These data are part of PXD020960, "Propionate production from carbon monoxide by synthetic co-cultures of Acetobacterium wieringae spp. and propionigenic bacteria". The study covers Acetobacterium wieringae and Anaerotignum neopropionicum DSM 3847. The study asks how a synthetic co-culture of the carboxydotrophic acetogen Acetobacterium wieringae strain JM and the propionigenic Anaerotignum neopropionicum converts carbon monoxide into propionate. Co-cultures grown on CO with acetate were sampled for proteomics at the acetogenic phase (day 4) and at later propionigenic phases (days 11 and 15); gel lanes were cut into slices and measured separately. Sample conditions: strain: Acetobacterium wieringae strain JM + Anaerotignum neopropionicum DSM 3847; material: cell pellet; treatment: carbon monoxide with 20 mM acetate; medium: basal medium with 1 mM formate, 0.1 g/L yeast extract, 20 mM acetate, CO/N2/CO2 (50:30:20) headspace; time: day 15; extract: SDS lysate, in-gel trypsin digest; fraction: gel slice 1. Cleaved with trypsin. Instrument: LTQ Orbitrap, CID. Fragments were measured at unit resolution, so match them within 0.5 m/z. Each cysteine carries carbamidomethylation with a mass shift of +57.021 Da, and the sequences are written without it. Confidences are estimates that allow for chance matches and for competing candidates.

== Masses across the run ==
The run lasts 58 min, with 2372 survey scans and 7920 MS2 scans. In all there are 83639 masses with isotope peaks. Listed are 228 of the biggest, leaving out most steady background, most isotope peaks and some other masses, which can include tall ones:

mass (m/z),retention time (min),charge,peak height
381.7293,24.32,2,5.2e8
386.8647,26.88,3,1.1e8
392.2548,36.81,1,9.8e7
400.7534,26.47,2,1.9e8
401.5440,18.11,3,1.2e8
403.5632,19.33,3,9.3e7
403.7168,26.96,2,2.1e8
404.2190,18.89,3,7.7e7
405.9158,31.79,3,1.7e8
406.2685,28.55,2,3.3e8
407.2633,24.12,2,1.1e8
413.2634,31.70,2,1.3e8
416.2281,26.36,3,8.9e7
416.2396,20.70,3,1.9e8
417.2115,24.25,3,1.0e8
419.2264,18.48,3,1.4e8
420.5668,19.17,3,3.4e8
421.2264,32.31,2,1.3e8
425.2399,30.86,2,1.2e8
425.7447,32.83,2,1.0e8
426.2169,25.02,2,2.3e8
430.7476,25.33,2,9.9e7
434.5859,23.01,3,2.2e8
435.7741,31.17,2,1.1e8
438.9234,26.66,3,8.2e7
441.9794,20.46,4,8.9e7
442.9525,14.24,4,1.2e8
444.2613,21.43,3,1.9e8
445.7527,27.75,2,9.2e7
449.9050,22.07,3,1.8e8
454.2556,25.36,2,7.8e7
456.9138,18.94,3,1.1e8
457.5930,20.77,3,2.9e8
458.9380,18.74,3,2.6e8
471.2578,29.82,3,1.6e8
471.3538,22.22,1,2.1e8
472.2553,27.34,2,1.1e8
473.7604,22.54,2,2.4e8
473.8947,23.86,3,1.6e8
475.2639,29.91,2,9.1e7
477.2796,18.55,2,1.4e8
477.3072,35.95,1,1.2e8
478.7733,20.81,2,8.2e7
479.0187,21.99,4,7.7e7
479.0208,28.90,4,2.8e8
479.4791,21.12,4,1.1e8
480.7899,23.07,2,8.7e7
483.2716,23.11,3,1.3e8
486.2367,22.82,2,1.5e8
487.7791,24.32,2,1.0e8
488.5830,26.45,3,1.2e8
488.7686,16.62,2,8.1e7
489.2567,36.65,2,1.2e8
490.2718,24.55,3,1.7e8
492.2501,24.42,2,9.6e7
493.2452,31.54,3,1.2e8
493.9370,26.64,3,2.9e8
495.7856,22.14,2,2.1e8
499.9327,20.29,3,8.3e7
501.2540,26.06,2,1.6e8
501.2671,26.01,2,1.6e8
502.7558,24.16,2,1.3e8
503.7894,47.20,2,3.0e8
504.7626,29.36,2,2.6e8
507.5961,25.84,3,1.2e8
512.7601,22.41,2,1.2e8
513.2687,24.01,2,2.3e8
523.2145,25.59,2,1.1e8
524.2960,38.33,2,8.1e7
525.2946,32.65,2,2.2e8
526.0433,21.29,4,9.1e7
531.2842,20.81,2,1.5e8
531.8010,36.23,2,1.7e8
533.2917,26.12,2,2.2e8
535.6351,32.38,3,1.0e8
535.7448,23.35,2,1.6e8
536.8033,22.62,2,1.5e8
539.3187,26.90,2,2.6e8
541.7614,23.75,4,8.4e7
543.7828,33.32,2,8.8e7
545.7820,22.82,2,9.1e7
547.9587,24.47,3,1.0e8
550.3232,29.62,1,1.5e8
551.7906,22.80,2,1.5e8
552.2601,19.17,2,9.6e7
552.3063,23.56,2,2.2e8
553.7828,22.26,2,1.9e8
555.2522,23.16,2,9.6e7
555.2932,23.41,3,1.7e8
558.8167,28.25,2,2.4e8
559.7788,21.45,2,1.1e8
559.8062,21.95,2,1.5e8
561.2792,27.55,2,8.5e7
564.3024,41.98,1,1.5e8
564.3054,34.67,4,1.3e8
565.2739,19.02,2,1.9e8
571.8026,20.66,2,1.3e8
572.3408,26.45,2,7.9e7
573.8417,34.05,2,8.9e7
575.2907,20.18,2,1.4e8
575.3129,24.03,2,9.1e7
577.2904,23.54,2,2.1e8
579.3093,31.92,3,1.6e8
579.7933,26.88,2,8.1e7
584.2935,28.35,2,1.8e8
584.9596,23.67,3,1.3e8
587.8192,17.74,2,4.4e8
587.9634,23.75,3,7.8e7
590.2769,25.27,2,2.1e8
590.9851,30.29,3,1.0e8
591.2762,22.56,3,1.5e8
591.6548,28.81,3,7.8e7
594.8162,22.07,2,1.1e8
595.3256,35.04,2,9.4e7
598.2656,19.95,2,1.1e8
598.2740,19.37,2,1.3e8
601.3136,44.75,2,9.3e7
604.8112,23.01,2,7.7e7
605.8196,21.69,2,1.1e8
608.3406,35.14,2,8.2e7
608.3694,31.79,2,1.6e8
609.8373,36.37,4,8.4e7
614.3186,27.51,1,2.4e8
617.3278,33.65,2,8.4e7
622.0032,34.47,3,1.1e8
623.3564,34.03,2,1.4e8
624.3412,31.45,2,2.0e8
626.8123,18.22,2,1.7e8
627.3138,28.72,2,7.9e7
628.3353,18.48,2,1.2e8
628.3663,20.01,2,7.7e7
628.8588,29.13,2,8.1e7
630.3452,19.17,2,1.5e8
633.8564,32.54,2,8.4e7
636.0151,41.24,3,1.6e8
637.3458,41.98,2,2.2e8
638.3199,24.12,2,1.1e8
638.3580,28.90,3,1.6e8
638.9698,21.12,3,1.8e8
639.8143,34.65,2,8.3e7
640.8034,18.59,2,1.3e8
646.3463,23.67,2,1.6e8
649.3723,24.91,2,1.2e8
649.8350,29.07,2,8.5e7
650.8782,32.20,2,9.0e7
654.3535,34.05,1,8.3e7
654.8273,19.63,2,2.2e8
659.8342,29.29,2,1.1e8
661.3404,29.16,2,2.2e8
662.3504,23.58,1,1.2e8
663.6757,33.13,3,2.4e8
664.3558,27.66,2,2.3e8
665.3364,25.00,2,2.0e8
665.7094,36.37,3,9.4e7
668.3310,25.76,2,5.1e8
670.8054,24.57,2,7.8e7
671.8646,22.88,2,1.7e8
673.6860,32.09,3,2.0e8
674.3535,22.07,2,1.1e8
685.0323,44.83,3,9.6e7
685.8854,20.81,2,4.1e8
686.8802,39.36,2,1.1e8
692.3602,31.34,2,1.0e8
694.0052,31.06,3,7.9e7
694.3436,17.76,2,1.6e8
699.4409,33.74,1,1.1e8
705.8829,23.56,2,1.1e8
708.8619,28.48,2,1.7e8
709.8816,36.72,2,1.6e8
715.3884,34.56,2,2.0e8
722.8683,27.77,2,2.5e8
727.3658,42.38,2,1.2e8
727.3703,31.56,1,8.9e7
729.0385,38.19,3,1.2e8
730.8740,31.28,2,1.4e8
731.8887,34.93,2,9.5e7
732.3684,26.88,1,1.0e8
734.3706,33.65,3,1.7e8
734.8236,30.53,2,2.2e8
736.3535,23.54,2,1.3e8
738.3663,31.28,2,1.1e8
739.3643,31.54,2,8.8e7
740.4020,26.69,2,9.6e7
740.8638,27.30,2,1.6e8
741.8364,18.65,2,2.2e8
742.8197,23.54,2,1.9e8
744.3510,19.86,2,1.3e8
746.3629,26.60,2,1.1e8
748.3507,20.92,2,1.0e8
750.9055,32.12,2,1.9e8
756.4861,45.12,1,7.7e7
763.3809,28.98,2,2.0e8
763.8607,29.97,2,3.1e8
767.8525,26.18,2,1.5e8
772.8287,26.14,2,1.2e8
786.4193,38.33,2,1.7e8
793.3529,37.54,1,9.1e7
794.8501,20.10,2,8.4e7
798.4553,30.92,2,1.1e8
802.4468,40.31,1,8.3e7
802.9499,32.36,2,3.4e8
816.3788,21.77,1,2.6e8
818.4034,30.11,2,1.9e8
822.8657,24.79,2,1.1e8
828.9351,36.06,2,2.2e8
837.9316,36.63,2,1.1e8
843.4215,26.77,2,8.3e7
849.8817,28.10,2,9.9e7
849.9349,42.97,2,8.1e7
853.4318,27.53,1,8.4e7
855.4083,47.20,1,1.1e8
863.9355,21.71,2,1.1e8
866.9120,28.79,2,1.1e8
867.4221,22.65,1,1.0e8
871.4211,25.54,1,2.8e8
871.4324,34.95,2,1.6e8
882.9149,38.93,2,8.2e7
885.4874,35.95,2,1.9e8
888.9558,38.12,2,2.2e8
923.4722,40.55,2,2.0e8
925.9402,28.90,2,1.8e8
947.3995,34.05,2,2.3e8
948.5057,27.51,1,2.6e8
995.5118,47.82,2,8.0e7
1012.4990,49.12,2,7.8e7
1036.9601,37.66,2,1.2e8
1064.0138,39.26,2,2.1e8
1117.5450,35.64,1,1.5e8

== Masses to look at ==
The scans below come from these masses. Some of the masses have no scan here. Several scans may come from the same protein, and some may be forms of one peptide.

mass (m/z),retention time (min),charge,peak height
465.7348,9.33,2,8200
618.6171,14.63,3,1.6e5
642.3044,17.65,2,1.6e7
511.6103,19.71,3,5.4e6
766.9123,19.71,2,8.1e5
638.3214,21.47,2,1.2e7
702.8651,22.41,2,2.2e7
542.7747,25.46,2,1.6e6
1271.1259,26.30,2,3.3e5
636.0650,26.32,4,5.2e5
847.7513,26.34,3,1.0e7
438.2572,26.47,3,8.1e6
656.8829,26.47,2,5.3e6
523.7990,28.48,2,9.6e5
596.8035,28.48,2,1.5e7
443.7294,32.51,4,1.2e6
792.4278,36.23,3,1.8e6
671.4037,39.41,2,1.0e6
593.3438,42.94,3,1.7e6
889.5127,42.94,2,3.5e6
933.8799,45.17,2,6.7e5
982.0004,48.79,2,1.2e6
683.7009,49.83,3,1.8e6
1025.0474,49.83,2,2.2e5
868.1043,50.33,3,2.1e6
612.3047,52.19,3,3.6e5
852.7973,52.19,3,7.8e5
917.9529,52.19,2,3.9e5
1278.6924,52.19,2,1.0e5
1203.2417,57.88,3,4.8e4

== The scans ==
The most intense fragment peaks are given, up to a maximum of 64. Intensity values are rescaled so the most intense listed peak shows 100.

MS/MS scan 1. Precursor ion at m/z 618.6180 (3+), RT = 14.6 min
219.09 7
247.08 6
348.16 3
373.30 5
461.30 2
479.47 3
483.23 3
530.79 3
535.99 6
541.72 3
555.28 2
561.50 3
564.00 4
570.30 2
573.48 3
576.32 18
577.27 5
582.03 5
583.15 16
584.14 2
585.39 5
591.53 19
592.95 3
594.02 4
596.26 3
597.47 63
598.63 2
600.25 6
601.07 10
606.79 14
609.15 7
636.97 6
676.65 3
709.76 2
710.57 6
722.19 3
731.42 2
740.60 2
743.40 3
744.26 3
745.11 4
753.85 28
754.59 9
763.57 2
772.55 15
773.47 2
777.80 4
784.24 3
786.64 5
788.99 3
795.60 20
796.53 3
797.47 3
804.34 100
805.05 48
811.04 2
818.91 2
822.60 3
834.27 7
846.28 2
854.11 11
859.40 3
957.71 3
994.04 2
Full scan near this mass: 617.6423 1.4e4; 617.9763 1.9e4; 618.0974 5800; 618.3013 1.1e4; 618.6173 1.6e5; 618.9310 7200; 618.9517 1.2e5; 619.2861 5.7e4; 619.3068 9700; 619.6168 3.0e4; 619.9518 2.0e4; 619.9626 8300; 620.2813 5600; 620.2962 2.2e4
Best hit: M[+15.9949]VTSM[+15.9949]SDINASSHNISK - confident, 99%
Source protein: a variant or close relative of HAMP domain-containing protein (FXB42_13780, A0A5D0WIE9, Acetobacterium wieringae)
Labelled peaks:
* 461.30 = y4
* 772.55 = y7 +SSH
* 636.97 = y12^2+
* 753.85 = y14^2+ +SM[+15.9949]
* 804.34 = y15^2+ +T
* 854.11 = y16^2+ +V
* 247.08 = b2 +M[+15.9949]V
* 348.16 = b3 +T
* 784.24 = b7
* 754.59 = b14^2+
* 795.60 = y15-H2O^2+
* 576.32 = b11-H2O^2+
* 219.09 = a2
* 773.47 = y7 M+1

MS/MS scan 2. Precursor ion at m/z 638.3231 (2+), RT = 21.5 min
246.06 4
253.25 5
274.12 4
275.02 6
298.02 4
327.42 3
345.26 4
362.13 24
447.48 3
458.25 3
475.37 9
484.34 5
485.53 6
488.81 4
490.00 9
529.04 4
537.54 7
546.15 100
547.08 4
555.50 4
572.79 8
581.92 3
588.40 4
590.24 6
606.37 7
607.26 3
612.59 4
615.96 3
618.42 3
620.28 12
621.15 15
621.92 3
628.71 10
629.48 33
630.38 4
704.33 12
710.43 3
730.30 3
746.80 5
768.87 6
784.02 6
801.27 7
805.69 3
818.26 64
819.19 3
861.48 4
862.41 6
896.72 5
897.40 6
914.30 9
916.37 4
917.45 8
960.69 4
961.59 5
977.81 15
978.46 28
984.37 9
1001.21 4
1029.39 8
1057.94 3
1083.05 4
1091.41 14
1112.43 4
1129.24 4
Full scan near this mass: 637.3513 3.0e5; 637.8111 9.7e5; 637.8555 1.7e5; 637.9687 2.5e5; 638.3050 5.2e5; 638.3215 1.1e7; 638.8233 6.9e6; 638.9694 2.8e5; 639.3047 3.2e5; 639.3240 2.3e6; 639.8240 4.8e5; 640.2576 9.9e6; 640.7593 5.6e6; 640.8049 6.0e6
Best hit: ALLCNNDLSQK - confident, 99%
Source protein: HAMP domain-containing protein (FXB42_13780, A0A5D0WIE9, Acetobacterium wieringae)
Labelled peaks:
* 275.02 = y2 +QK
* 362.13 = y3 +S
* 475.37 = y4 +L
* 590.24 = y5 +D
* 704.33 = y6 +N
* 818.26 = y7 +N
* 978.46 = y8 +C
* 490.00 = y8^2+
* 1091.41 = y9 +L
* 546.15 = y9^2+
* 298.02 = b3 +ALL
* 914.30 = b8
* 897.40 = b8-NH3
* 984.37 = b9-NH3
* 1112.43 = b10-NH3
* 629.48 = precursor-H2O^2+
* 819.19 = y7 M+1

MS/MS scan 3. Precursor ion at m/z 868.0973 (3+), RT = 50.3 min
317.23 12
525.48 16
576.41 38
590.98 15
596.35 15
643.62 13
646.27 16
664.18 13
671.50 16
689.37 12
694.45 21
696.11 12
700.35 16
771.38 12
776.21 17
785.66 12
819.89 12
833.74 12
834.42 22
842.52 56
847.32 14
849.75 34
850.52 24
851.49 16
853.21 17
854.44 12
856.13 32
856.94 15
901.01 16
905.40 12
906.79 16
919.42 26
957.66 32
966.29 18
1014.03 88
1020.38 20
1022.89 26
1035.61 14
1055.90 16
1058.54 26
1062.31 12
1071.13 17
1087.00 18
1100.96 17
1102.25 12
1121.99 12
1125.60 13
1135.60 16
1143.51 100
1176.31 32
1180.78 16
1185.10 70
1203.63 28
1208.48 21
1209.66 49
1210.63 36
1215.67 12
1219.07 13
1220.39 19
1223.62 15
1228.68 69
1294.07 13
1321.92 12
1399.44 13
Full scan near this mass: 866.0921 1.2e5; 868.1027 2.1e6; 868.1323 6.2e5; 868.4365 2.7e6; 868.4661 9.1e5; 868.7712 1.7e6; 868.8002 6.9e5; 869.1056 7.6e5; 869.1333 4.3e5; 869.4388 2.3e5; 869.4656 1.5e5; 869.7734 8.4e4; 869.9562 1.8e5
Best hit: YTDEGASHVAAIIAGNLETLNEVSK - fairly confident, 90%
Source protein: HAMP domain-containing protein (FXB42_13780, A0A5D0WIE9, Acetobacterium wieringae)
Labelled peaks:
* 576.41 = y5
* 689.37 = y6 +L
* 919.42 = y8 +ET
* 1203.63 = y11 +GNL
* 694.45 = y13^2+ +IA
* 1215.67 = b12
* 700.35 = b14^2+ +IA
* 842.52 = b17^2+ +GNL
* 957.66 = b19^2+ +ET
* 1014.03 = b20^2+ +L
* 1071.13 = b21^2+ +N
* 1135.60 = b22^2+ +E
* 1185.10 = b23^2+ +V
* 1228.68 = b24^2+ +S
* 1176.31 = b23-H2O^2+

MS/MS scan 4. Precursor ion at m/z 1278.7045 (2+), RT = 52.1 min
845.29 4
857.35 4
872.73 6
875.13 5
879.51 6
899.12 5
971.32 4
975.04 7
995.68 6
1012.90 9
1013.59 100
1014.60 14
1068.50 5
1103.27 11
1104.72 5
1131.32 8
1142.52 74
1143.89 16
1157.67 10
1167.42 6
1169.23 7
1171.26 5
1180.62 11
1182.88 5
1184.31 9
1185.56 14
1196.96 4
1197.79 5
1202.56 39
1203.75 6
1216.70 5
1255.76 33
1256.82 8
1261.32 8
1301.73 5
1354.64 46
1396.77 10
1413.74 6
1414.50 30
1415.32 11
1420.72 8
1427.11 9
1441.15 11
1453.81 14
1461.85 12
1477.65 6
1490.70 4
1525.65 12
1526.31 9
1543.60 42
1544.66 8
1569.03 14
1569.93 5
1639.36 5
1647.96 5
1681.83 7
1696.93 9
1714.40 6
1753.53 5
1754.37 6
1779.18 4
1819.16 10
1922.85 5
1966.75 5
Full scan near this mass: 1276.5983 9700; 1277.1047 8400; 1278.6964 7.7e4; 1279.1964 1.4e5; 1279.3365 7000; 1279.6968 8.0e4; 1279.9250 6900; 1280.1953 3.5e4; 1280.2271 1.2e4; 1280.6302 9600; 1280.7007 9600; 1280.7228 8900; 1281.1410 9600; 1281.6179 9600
Best hit: VVEGFNQTLDVVIEPINAASATLR - fairly confident, 90%
Source protein: HAMP domain-containing protein (FXB42_13780, A0A5D0WIE9, Acetobacterium wieringae)
Labelled peaks:
* 1013.59 = y10
* 1142.52 = y11 +E
* 1255.76 = y12 +I
* 1354.64 = y13 +V
* 1453.81 = y14 +V
* 1569.03 = y15 +D
* 1681.83 = y16 +L
* 1012.90 = y19^2+ +NQT
* 1103.27 = b10
* 1202.56 = b11 +V
* 1301.73 = b12 +V
* 1414.50 = b13 +I
* 1543.60 = b14 +E
* 857.35 = b8-H2O
* 971.32 = b9-NH3
* 1185.56 = b11-NH3
* 1396.77 = b13-H2O
* 1525.65 = b14-H2O
* 1014.60 = y10 M+1
* 1203.75 = b11 M+1
* 1256.82 = y12 M+1
* 1415.32 = b13 M+1
* 1544.66 = b14 M+1
* 1569.93 = y15 M+1

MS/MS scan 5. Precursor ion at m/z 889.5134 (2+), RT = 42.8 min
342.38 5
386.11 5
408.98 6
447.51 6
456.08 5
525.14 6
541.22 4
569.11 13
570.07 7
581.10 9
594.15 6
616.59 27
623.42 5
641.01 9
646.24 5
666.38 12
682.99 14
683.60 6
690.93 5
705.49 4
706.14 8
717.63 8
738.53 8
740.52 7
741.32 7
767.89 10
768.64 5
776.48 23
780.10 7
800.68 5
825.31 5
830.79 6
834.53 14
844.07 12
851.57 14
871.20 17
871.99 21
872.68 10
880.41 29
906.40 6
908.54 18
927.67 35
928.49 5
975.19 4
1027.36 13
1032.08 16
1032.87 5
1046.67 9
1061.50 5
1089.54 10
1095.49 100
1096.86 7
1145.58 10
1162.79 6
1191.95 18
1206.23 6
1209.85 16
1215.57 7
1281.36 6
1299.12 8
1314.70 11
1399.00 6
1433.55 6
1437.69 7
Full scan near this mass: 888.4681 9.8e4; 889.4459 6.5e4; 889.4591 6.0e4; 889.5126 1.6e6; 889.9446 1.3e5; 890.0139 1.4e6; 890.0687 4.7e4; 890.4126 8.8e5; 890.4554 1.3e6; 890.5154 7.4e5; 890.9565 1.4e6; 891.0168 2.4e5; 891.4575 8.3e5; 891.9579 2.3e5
Best hit: ILLDNNPAPLTGLTGLR - confident, 99%
Source protein: HAMP domain-containing protein (FXB42_13780, A0A5D0WIE9, Acetobacterium wieringae)
Labelled peaks:
* 616.59 = y6
* 717.63 = y7 +T
* 830.79 = y8 +L
* 927.67 = y9 +P
* 1095.49 = y11 +PA
* 1209.85 = y12 +N
* 776.48 = y15^2+ +LDN
* 683.60 = b6
* 851.57 = b8 +PA
* 1061.50 = b10 +PL
* 1162.79 = b11 +T
* 666.38 = b6-NH3
* 834.53 = b8-NH3
* 1145.58 = b11-NH3
* 1314.70 = b13-H2O
* 880.41 = precursor-H2O^2+
* 928.49 = y9 M+1

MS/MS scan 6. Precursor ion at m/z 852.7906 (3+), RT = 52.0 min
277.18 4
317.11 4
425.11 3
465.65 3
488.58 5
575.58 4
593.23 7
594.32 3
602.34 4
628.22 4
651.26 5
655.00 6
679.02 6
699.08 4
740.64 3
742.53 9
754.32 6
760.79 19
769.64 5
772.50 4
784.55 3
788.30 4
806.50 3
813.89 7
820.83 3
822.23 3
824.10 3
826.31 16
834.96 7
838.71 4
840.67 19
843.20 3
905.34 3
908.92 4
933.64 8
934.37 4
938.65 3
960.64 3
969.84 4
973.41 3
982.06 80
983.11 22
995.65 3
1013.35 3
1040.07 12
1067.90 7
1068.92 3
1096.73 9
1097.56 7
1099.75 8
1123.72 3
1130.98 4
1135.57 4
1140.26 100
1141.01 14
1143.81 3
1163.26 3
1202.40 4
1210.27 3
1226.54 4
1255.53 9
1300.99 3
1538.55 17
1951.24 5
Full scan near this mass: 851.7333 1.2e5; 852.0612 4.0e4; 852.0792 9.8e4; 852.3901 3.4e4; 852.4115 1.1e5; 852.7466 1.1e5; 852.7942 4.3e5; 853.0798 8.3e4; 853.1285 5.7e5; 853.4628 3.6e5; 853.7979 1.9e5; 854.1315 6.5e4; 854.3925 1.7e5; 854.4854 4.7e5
Best hit: VVEGFNQTLDVVIEPINAASATLR - tentative, 60%
Source protein: HAMP domain-containing protein (FXB42_13780, A0A5D0WIE9, Acetobacterium wieringae), if the peptide is right
Labelled peaks:
* 1255.53 = y12
* 651.26 = b12^2+
* 772.50 = b14^2+ +IE
* 820.83 = b15^2+ +P
* 995.65 = y10-H2O
* 699.08 = b13-H2O^2+
* 1040.07 = b20-H2O^2+

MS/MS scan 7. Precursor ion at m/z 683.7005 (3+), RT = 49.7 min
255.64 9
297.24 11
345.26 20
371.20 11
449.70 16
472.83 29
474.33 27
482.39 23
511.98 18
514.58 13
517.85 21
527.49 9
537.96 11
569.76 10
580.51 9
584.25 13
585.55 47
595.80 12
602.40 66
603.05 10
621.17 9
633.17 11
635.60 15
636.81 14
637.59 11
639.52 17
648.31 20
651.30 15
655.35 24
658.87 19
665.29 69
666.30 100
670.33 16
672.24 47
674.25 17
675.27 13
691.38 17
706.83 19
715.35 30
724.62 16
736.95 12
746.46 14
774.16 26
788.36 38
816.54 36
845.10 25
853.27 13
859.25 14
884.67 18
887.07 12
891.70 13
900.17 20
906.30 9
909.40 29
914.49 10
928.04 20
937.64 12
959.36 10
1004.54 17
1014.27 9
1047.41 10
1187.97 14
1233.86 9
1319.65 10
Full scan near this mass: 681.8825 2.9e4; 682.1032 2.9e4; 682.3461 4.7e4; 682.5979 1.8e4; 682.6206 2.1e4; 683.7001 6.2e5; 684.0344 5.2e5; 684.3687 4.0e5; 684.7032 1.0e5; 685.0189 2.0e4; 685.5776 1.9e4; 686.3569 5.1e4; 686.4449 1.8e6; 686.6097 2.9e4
Best hit: LKEYVEEITQTLQELGR - confident, 99%
Source protein: HAMP domain-containing protein (FXB42_13780, A0A5D0WIE9, Acetobacterium wieringae)
Labelled peaks:
* 345.26 = y3 +LGR
* 474.33 = y4 +E
* 602.40 = y5 +Q
* 715.35 = y6 +L
* 816.54 = y7 +T
* 472.83 = y8^2+ +Q
* 371.20 = b3 +LKE
* 1004.54 = b8
* 724.62 = b12^2+
* 788.36 = b13^2+ +Q
* 853.27 = b14^2+ +E
* 658.87 = b11-H2O^2+

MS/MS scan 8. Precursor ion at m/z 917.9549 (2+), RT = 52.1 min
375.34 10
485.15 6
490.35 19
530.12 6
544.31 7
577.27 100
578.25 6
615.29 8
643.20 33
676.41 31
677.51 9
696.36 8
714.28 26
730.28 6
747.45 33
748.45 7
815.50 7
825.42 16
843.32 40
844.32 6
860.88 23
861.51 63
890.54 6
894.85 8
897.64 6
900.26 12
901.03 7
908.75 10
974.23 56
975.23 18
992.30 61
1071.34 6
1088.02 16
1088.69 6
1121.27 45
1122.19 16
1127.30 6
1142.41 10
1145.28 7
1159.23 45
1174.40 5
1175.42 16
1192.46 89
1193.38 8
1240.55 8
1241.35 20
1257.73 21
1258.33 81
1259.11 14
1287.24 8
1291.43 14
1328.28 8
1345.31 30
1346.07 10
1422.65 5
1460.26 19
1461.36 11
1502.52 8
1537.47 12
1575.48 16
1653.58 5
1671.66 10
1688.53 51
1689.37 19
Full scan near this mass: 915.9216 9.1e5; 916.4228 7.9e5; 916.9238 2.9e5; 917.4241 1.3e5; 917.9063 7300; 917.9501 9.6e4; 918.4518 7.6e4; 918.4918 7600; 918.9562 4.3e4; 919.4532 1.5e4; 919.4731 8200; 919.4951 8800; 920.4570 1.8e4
Best hit: ALLDMVAEMNAVSDDIK - confident, 99%
Source protein: HAMP domain-containing protein (FXB42_13780, A0A5D0WIE9, Acetobacterium wieringae)
Labelled peaks:
* 375.34 = y3 +DIK
* 490.35 = y4 +D
* 577.27 = y5 +S
* 676.41 = y6 +V
* 747.45 = y7 +A
* 861.51 = y8 +N
* 992.30 = y9 +M
* 1121.27 = y10 +E
* 1192.46 = y11 +A
* 1291.43 = y12 +V
* 1422.65 = y13 +M
* 1537.47 = y14 +D
* 544.31 = b5
* 643.20 = b6 +V
* 714.28 = b7 +A
* 843.32 = b8 +E
* 974.23 = b9 +M
* 1159.23 = b11 +NA
* 1258.33 = b12 +V
* 1345.31 = b13 +S
* 1575.48 = b15 +DD
* 1688.53 = b16 +I
* 730.28 = y7-NH3
* 1174.40 = y11-H2O
* 1175.42 = y11-NH3
* 696.36 = b7-H2O
* 1071.34 = b10-NH3
* 1142.41 = b11-NH3
* 1240.55 = b12-H2O
* 1241.35 = b12-NH3
* 1328.28 = b13-NH3
* 1671.66 = b16-NH3
* 615.29 = a6
* 908.75 = precursor-H2O^2+
* 578.25 = y5 M+1
* 677.51 = y6 M+1
* 748.45 = y7 M+1
* 975.23 = b9 M+1
* 1122.19 = y10 M+1
* 1193.38 = y11 M+1
* 1689.37 = b16 M+1

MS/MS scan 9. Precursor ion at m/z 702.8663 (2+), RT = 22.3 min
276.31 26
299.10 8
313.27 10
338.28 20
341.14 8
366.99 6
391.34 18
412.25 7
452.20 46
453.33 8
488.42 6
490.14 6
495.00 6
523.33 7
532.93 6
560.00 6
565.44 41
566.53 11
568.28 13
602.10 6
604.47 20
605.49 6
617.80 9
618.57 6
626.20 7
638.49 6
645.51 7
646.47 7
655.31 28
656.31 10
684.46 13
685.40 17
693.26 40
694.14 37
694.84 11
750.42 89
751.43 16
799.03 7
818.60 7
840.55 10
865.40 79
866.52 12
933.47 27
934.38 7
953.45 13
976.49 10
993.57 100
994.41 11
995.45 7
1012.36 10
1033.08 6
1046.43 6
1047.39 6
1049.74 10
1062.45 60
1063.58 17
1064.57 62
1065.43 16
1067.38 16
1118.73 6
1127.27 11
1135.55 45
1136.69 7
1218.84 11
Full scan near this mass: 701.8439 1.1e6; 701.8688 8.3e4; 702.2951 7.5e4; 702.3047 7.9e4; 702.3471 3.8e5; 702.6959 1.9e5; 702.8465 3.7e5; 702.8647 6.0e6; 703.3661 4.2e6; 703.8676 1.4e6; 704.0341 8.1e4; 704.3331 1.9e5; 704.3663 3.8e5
Best hit: IGVAAQDGQLNYR - confident, 99%
Source protein: HAMP domain-containing protein (FXB42_13780, A0A5D0WIE9, Acetobacterium wieringae)
Labelled peaks:
* 338.28 = y2 +YR
* 452.20 = y3 +N
* 565.44 = y4 +L
* 693.26 = y5 +Q
* 750.42 = y6 +G
* 865.40 = y7 +D
* 993.57 = y8 +Q
* 1064.57 = y9 +A
* 532.93 = y9^2+
* 1135.55 = y10 +A
* 568.28 = y10^2+
* 617.80 = y11^2+ +V
* 646.47 = y12^2+ +G
* 341.14 = b4
* 412.25 = b5 +A
* 655.31 = b7 +QD
* 840.55 = b9 +GQ
* 953.45 = b10 +L
* 1067.38 = b11 +N
* 976.49 = y8-NH3
* 1046.43 = y9-H2O
* 1047.39 = y9-NH3
* 523.33 = b6-NH3
* 313.27 = a4
* 453.33 = y3 M+1
* 566.53 = y4 M+1
* 656.31 = b7 M+1
* 751.43 = y6 M+1
* 866.52 = y7 M+1
* 994.41 = y8 M+1
* 1065.43 = y9 M+1
* 1136.69 = y10 M+1

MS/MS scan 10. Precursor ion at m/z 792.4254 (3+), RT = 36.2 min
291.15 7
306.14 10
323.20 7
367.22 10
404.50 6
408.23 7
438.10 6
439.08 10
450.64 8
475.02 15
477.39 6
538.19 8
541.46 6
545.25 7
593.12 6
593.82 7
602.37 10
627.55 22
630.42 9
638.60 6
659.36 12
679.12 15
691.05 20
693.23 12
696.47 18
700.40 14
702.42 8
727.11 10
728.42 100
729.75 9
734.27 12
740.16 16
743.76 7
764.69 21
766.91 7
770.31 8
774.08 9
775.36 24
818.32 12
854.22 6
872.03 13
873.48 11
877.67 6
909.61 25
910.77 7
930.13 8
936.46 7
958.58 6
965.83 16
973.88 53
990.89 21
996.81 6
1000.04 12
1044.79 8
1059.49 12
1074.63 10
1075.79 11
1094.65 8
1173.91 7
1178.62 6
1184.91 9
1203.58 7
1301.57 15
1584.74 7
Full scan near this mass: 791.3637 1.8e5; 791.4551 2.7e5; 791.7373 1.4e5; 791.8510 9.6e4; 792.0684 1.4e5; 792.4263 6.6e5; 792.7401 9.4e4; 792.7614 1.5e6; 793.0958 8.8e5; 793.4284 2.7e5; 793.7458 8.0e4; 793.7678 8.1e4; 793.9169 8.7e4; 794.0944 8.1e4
Best hit: SAEAAKETTGLIEGSIDKVAIGSK - confident, 99%
Source protein: HAMP domain-containing protein (FXB42_13780, A0A5D0WIE9, Acetobacterium wieringae)
Labelled peaks:
* 291.15 = y3 +GSK
* 475.02 = y5 +AI
* 702.42 = y7 +KV
* 1074.63 = y11
* 1203.58 = y12 +E
* 602.37 = y12^2+
* 477.39 = y14^3+ +LI
* 909.61 = y18^2+
* 973.88 = y19^2+ +K
* 1044.79 = y21^2+ +AA
* 1059.49 = b11
* 1301.57 = b13 +IE
* 1000.04 = y20-H2O^2+
* 770.31 = b8-H2O
* 659.36 = y13^2+ or a7

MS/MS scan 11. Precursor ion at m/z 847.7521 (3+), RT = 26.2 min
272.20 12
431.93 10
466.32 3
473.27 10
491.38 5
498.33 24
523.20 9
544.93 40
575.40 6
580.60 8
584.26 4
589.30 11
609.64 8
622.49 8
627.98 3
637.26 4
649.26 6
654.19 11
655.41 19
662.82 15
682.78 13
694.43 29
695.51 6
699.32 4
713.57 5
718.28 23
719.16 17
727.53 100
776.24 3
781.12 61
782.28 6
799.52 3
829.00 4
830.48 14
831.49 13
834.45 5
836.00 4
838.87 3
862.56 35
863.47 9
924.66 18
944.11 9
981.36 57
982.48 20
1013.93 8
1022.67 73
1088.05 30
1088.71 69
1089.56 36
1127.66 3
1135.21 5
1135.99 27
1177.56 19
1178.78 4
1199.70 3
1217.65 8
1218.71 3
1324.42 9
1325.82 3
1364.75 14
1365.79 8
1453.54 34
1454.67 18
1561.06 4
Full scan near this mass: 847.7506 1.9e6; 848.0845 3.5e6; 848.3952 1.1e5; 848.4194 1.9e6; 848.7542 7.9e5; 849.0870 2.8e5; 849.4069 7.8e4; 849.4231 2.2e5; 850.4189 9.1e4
Best hit: NSGSHTAPTQPVFEPEPAPVPEPR - fairly confident, 90%
Source protein: HAMP domain-containing protein (FXB42_13780, A0A5D0WIE9, Acetobacterium wieringae)
Labelled peaks:
* 272.20 = y2 +PR
* 498.33 = y4 +PE
* 694.43 = y6 +PV
* 862.56 = y8 +PA
* 431.93 = y8^2+
* 1088.71 = y10 +PE
* 544.93 = y10^2+
* 1217.65 = y11 +E
* 609.64 = y11^2+
* 1364.75 = y12 +F
* 682.78 = y12^2+
* 1561.06 = y14 +PV
* 781.12 = y14^2+
* 944.11 = y17^2+ +PTQ
* 584.26 = b6
* 655.41 = b7 +A
* 981.36 = b10 +PTQ
* 491.38 = b10^2+
* 1177.56 = b12 +PV
* 589.30 = b12^2+
* 662.82 = b13^2+ +F
* 1453.54 = b14 +E
* 727.53 = b14^2+
* 776.24 = b15^2+ +P
* 924.66 = b18^2+ +EPA
* 1022.67 = b20^2+ +PV
* 1135.99 = b22^2+ +PE
* 1199.70 = y11-H2O
* 836.00 = y15-H2O^2+
* 466.32 = b5-NH3
* 637.26 = b7-H2O
* 695.51 = y6 M+1
* 863.47 = y8 M+1
* 982.48 = b10 M+1
* 1089.56 = y10 M+1
* 1218.71 = y11 M+1
* 1365.79 = y12 M+1
* 1454.67 = b14 M+1

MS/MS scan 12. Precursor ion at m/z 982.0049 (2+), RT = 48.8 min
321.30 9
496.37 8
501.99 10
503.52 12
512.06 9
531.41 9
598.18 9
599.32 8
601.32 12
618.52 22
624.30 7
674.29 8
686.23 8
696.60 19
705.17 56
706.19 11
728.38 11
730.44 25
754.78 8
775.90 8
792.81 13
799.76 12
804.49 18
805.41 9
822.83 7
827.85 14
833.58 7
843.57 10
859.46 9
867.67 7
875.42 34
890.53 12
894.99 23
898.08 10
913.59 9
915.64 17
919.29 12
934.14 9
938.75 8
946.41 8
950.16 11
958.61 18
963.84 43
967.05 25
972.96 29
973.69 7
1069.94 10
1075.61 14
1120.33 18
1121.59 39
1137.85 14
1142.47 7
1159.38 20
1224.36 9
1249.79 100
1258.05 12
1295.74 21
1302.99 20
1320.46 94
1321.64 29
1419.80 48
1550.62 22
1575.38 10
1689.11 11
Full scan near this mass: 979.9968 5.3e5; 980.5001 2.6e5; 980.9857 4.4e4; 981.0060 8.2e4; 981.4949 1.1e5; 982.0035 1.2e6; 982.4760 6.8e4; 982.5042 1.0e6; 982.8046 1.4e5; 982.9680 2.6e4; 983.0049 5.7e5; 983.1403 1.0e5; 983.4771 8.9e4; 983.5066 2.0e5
Compared with scan 8, this peptide measures about 128.10 Da heavier. Shared peaks include scan 8's b8 and b11. Moved by the same mass: that scan's y5 to 705.17 (y6 here), y6 to 804.49 (y7 here), y7 to 875.42 (y8 here), y9 to 1120.33 (y10 here), y10 to 1249.79 (y11 here).
Best hit: ALLDMVAEMNAVSDDIKK - confident, 99%
Source protein: HAMP domain-containing protein (FXB42_13780, A0A5D0WIE9, Acetobacterium wieringae)
Labelled peaks:
* 705.17 = y6
* 804.49 = y7 +V
* 875.42 = y8 +A
* 1120.33 = y10 +MN
* 1249.79 = y11 +E
* 1320.46 = y12 +A
* 1419.80 = y13 +V
* 1550.62 = y14 +M
* 775.90 = y14^2+
* 833.58 = y15^2+ +D
* 843.57 = b8
* 1159.38 = b11 +MNA
* 601.32 = y5-NH3
* 1142.47 = b11-NH3
* 686.23 = a7
* 946.41 = y17^2+ or a9
* 972.96 = precursor-H2O^2+
* 706.19 = y6 M+1
* 805.41 = y7 M+1
* 1321.64 = y12 M+1

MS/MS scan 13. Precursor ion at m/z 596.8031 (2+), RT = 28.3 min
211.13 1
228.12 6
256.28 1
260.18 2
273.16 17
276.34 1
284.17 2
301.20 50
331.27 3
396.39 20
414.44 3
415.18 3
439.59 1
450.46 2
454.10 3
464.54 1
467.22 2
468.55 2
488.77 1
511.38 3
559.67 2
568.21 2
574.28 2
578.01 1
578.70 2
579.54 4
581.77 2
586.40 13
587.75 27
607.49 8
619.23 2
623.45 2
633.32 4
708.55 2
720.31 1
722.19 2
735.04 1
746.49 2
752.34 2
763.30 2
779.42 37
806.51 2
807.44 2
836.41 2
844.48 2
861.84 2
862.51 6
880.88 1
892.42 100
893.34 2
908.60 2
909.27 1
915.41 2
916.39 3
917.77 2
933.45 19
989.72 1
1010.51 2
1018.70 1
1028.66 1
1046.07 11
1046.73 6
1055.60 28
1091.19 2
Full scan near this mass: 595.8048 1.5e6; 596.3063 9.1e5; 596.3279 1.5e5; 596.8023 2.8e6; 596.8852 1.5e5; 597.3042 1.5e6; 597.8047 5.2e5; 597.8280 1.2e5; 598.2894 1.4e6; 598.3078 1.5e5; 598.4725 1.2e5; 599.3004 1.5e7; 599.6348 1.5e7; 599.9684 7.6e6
Best hit: HYLGDFEAIK - confident, 99%
Source protein: HAMP domain-containing protein (FXB42_13780, A0A5D0WIE9, Acetobacterium wieringae)
Labelled peaks:
* 260.18 = y2 +IK
* 331.27 = y3 +A
* 607.49 = y5 +FE
* 779.42 = y7 +GD
* 892.42 = y8 +L
* 1055.60 = y9 +Y
* 301.20 = b2 +HY
* 414.44 = b3 +L
* 586.40 = b5 +GD
* 862.51 = b7 +FE
* 933.45 = b8 +A
* 1046.73 = b9 +I
* 396.39 = b3-H2O
* 568.21 = b5-H2O
* 915.41 = b8-H2O
* 273.16 = a2
* 587.75 = precursor-H2O^2+
* 893.34 = y8 M+1

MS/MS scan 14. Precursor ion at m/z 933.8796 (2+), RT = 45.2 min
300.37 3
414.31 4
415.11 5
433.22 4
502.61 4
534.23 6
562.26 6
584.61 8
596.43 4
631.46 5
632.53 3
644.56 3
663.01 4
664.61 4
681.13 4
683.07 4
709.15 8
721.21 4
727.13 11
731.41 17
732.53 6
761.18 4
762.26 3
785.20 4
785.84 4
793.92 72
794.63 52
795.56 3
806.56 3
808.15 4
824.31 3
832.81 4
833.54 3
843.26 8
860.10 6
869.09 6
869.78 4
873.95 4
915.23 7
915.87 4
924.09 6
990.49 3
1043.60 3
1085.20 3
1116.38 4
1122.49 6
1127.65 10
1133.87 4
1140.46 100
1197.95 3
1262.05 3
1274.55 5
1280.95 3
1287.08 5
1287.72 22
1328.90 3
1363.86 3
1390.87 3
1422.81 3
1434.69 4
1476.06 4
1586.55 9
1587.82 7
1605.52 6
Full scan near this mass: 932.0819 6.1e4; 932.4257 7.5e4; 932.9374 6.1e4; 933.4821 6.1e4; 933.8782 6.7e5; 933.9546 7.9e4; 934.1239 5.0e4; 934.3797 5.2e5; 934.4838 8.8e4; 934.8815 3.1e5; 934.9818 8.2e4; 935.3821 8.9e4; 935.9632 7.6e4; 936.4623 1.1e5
Best hit: EGMDFFPLSCDYEEK - confident, 99%
Source protein: Polyribonucleotide nucleotidyltransferase (pnp, A0A1F2PEK1, Acetobacterium wieringae)
Labelled peaks:
* 683.07 = y5
* 843.26 = y6 +C
* 1140.46 = y9 +PLS
* 1287.72 = y10 +F
* 433.22 = b4
* 727.13 = b6 +FF
* 824.31 = b7 +P
* 1122.49 = y9-H2O
* 415.11 = b4-H2O
* 709.15 = b6-H2O

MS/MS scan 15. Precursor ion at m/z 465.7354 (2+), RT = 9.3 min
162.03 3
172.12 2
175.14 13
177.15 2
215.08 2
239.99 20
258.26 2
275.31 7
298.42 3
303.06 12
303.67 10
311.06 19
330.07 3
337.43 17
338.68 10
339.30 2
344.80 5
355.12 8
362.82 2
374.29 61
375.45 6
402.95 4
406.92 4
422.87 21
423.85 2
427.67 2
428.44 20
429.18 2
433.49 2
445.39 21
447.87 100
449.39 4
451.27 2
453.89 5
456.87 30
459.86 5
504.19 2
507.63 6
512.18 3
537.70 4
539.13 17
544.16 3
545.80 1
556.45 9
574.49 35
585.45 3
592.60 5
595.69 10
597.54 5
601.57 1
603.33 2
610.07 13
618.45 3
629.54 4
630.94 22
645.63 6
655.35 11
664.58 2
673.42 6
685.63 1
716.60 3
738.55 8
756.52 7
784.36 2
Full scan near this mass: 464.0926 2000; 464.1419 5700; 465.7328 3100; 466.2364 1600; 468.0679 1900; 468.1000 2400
Best hit: EQVEAAQR - confident, 99%
Source protein: HAMP domain-containing protein (FXB42_13780, A0A5D0WIE9, Acetobacterium wieringae)
Labelled peaks:
* 175.14 = y1 +R
* 303.06 = y2 +Q
* 374.29 = y3 +A
* 445.39 = y4 +A
* 574.49 = y5 +E
* 673.42 = y6 +V
* 337.43 = y6^2+
* 756.52 = b7
* 556.45 = y5-H2O
* 655.35 = y6-H2O
* 339.30 = b3-H2O
* 738.55 = b7-H2O
* 456.87 = precursor-H2O^2+
* 375.45 = y3 M+1

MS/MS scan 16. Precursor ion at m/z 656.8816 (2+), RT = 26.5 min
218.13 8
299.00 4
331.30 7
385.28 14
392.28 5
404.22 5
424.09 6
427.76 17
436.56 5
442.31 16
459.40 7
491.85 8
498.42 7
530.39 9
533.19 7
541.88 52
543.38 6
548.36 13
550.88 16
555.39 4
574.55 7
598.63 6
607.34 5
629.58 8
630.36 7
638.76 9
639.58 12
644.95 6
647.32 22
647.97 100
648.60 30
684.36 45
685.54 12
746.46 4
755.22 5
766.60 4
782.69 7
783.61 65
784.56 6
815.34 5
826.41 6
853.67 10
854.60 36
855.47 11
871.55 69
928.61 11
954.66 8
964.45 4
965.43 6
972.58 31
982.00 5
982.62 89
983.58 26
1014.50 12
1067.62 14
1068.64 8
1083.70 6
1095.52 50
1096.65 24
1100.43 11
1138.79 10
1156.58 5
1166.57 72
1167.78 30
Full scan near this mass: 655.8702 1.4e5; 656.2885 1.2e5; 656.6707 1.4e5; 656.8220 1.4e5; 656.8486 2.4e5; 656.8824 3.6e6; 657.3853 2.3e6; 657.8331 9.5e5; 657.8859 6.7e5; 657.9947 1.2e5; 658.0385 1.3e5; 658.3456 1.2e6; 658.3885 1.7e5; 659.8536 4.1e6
Best hit: RVEIGEVAQLAK - confident, 99%
Source protein: Polyribonucleotide nucleotidyltransferase (pnp, A0A1F2PEK1, Acetobacterium wieringae)
Labelled peaks:
* 218.13 = y2 +AK
* 331.30 = y3 +L
* 459.40 = y4 +Q
* 530.39 = y5 +A
* 629.58 = y6 +V
* 928.61 = y9 +IGE
* 1156.58 = y11 +VE
* 385.28 = b3 +RVE
* 498.42 = b4 +I
* 555.39 = b5 +G
* 684.36 = b6 +E
* 783.61 = b7 +V
* 854.60 = b8 +A
* 427.76 = b8^2+
* 982.62 = b9 +Q
* 491.85 = b9^2+
* 1095.52 = b10 +L
* 548.36 = b10^2+
* 1166.57 = b11 +A
* 442.31 = y4-NH3
* 766.60 = b7-NH3
* 964.45 = b9-H2O
* 965.43 = b9-NH3
* 954.66 = a9
* 1067.62 = a10
* 1138.79 = y11-H2O or a11
* 647.97 = precursor-H2O^2+
* 685.54 = b6 M+1
* 784.56 = b7 M+1
* 855.47 = b8 M+1
* 983.58 = b9 M+1
* 1096.65 = b10 M+1

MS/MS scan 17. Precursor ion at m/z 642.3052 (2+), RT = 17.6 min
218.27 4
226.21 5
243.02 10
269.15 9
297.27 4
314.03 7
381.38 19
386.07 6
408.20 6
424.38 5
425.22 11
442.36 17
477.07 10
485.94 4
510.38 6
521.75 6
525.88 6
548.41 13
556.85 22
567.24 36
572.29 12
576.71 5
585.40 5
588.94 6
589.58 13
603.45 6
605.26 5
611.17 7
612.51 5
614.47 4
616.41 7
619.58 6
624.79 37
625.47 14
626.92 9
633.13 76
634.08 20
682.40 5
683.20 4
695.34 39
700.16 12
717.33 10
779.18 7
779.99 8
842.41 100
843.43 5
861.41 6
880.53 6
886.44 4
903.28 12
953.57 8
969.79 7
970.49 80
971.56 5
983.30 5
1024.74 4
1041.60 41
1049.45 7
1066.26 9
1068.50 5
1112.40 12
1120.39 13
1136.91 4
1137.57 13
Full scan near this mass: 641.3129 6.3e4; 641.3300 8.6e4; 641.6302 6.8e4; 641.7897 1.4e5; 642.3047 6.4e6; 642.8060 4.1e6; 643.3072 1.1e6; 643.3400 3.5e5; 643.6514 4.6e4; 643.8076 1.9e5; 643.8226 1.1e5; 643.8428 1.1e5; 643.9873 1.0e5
Best hit: GNAAQFQGEYAK - confident, 99%
Source protein: HAMP domain-containing protein (FXB42_13780, A0A5D0WIE9, Acetobacterium wieringae)
Labelled peaks:
* 218.27 = y2 +AK
* 381.38 = y3 +Y
* 510.38 = y4 +E
* 567.24 = y5 +G
* 695.34 = y6 +Q
* 842.41 = y7 +F
* 970.49 = y8 +Q
* 485.94 = y8^2+
* 1041.60 = y9 +A
* 1112.40 = y10 +A
* 556.85 = y10^2+
* 243.02 = b3 +GNA
* 314.03 = b4 +A
* 442.36 = b5 +Q
* 717.33 = b7 +FQ
* 903.28 = b9 +GE
* 1066.26 = b10 +Y
* 1137.57 = b11 +A
* 953.57 = y8-NH3
* 226.21 = b3-NH3
* 297.27 = b4-NH3
* 424.38 = b5-H2O
* 425.22 = b5-NH3
* 572.29 = b6-NH3
* 886.44 = b9-NH3
* 1049.45 = b10-NH3
* 1120.39 = b11-NH3
* 633.13 = precursor-H2O^2+
* 843.43 = y7 M+1
* 971.56 = y8 M+1

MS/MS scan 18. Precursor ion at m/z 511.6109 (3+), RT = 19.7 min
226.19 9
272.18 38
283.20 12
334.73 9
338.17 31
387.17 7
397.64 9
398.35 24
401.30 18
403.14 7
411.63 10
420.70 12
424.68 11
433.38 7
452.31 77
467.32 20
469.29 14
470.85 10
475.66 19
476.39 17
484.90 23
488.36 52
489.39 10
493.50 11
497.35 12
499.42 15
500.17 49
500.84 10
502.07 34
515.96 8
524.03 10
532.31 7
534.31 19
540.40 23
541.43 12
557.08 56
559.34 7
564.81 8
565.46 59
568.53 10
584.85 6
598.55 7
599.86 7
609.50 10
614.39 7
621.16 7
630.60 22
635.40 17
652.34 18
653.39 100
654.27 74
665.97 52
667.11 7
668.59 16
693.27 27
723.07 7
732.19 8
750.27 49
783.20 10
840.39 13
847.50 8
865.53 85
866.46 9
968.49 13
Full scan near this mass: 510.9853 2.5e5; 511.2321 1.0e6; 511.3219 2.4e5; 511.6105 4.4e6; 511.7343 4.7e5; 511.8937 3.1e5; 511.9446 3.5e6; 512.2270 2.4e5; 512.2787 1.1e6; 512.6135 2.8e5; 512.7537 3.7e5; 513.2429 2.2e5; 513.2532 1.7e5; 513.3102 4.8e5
Against scan 9, this peptide measures about 128.09 Da heavier. Recurring here: scan 9's y2, y3, y4, y5, y6, y7 and y10^2+. Moved by the same mass: that scan's b4 to 469.29 (b5 here), b5 to 540.40 (b6 here), b9 to 968.49 (b10 here).
Best hit: KIGVAAQDGQLNYR - confident, 99%
Source protein: HAMP domain-containing protein (FXB42_13780, A0A5D0WIE9, Acetobacterium wieringae)
Labelled peaks:
* 338.17 = y2 +YR
* 452.31 = y3 +N
* 565.46 = y4 +L
* 283.20 = y4^2+
* 693.27 = y5 +Q
* 750.27 = y6 +G
* 865.53 = y7 +D
* 433.38 = y7^2+
* 497.35 = y8^2+ +Q
* 568.53 = y10^2+ +AA
* 398.35 = b4
* 469.29 = b5 +A
* 540.40 = b6 +A
* 668.59 = b7 +Q
* 334.73 = b7^2+
* 840.39 = b9 +DG
* 420.70 = b9^2+
* 968.49 = b10 +Q
* 484.90 = b10^2+
* 598.55 = b12^2+ +LN
* 847.50 = y7-H2O
* 559.34 = y10-H2O^2+
* 532.31 = b11-H2O^2+
* 866.46 = y7 M+1

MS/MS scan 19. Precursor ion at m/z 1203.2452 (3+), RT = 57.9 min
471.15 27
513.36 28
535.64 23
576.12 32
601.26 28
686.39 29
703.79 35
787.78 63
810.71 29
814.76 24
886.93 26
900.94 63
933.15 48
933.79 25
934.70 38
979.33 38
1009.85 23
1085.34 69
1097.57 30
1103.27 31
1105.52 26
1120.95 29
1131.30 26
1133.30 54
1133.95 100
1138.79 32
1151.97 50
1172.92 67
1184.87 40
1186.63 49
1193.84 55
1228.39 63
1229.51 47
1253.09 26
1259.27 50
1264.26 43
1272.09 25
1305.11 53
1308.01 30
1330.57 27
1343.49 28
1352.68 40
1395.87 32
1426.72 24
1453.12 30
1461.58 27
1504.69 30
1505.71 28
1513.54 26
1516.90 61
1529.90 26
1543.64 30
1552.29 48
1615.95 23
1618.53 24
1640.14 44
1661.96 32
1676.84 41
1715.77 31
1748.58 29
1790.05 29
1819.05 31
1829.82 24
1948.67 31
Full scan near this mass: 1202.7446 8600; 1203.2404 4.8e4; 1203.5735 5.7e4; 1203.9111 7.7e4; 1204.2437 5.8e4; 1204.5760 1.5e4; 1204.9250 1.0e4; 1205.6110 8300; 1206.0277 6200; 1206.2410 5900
Best hit: QISDGGQAM[+15.9949]AQGATEQASAIQ[+0.9840]ELTASIDEIAQETK - leaning, 75% or QISDGGQAM[+15.9949]AQGATEQ[+0.9840]ASAIQELTASIDEIAQETK - doubtful, 5%
Source protein: HAMP domain-containing protein (FXB42_13780, A0A5D0WIE9, Acetobacterium wieringae)
Labelled peaks, assuming the first:
* 576.12 = y5
* 933.15 = y8 +DEI
* 1133.30 = y10 +SI
* 1676.84 = y15
* 1790.05 = y16 +I
* 1009.85 = y19^2+ +ASA
* 1138.79 = y21^2+ +EQ
* 1253.09 = y24^2+ +GAT
* 1352.68 = y26^2+ +AQ
* 1640.14 = y32^2+
* 686.39 = b7
* 1103.27 = b11
* 1151.97 = b23^2+
* 1395.87 = b28^2+
* 1516.90 = b30^2+ +EI
* 1552.29 = b31^2+ +A
* 1615.95 = b32^2+ +Q
* 1343.49 = y26-H2O^2+
* 1085.34 = b11-H2O
* 900.94 = b19-H2O^2+
* 1453.12 = y28-NH3^2+ or y28-H2O^2+
* 1461.58 = b15 or y28^2+
* 1543.64 = b31-H2O^2+ or b31-NH3^2+

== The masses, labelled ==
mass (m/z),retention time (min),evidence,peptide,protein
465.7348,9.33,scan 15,EQVEAAQR,HAMP domain-containing protein (A0A5D0WIE9)
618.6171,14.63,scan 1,M[+15.9949]VTSM[+15.9949]SDINASSHNISK,a variant or close relative of HAMP domain-containing protein (A0A5D0WIE9)
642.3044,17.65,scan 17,GNAAQFQGEYAK,HAMP domain-containing protein (A0A5D0WIE9)
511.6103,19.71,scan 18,KIGVAAQDGQLNYR,HAMP domain-containing protein (A0A5D0WIE9)
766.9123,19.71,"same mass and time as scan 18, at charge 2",KIGVAAQDGQLNYR,HAMP domain-containing protein (A0A5D0WIE9)
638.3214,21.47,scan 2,ALLCNNDLSQK,HAMP domain-containing protein (A0A5D0WIE9)
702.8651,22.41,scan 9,IGVAAQDGQLNYR,HAMP domain-containing protein (A0A5D0WIE9)
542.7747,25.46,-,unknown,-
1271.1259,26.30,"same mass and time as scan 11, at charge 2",NSGSHTAPTQPVFEPEPAPVPEPR,HAMP domain-containing protein (A0A5D0WIE9)
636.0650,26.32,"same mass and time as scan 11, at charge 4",NSGSHTAPTQPVFEPEPAPVPEPR,HAMP domain-containing protein (A0A5D0WIE9)
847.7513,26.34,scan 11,NSGSHTAPTQPVFEPEPAPVPEPR,HAMP domain-containing protein (A0A5D0WIE9)
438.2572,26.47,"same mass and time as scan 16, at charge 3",RVEIGEVAQLAK,pnp
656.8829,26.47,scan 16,RVEIGEVAQLAK,pnp
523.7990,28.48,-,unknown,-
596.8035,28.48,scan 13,HYLGDFEAIK,HAMP domain-containing protein (A0A5D0WIE9)
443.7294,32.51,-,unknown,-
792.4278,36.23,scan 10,SAEAAKETTGLIEGSIDKVAIGSK,HAMP domain-containing protein (A0A5D0WIE9)
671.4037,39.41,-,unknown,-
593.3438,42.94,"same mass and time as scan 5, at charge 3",ILLDNNPAPLTGLTGLR,HAMP domain-containing protein (A0A5D0WIE9)
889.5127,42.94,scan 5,ILLDNNPAPLTGLTGLR,HAMP domain-containing protein (A0A5D0WIE9)
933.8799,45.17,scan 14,EGMDFFPLSCDYEEK,pnp
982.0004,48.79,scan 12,ALLDMVAEMNAVSDDIKK,HAMP domain-containing protein (A0A5D0WIE9)
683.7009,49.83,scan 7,LKEYVEEITQTLQELGR,HAMP domain-containing protein (A0A5D0WIE9)
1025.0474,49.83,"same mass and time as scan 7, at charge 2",LKEYVEEITQTLQELGR,HAMP domain-containing protein (A0A5D0WIE9)
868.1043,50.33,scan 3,YTDEGASHVAAIIAGNLETLNEVSK,HAMP domain-containing protein (A0A5D0WIE9)
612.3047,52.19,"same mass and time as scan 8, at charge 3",ALLDMVAEMNAVSDDIK,HAMP domain-containing protein (A0A5D0WIE9)
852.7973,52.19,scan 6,VVEGFNQTLDVVIEPINAASATLR (uncertain),"HAMP domain-containing protein (A0A5D0WIE9), if the peptide is right"
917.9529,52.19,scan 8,ALLDMVAEMNAVSDDIK,HAMP domain-containing protein (A0A5D0WIE9)
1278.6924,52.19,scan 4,VVEGFNQTLDVVIEPINAASATLR,HAMP domain-containing protein (A0A5D0WIE9)
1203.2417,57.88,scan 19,QISDGGQAM[+15.9949]AQGATEQASAIQ[+0.9840]ELTASIDEIAQETK (site uncertain),HAMP domain-containing protein (A0A5D0WIE9)

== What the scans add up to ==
- Scans 1, 2, 3, 4, 5, 7, 8, 9, 10, 11, 12, 13, 15, 17, 18 and 19: 16 peptides of HAMP domain-containing protein (FXB42_13780, A0A5D0WIE9, Acetobacterium wieringae) or of its close relatives. Scan 6 may belong here too.
- Scans 14 and 16: 2 peptides of Polyribonucleotide nucleotidyltransferase (pnp, A0A1F2PEK1, Acetobacterium wieringae). These scans cover residues 14-25 and 49-63 of its 692 residues.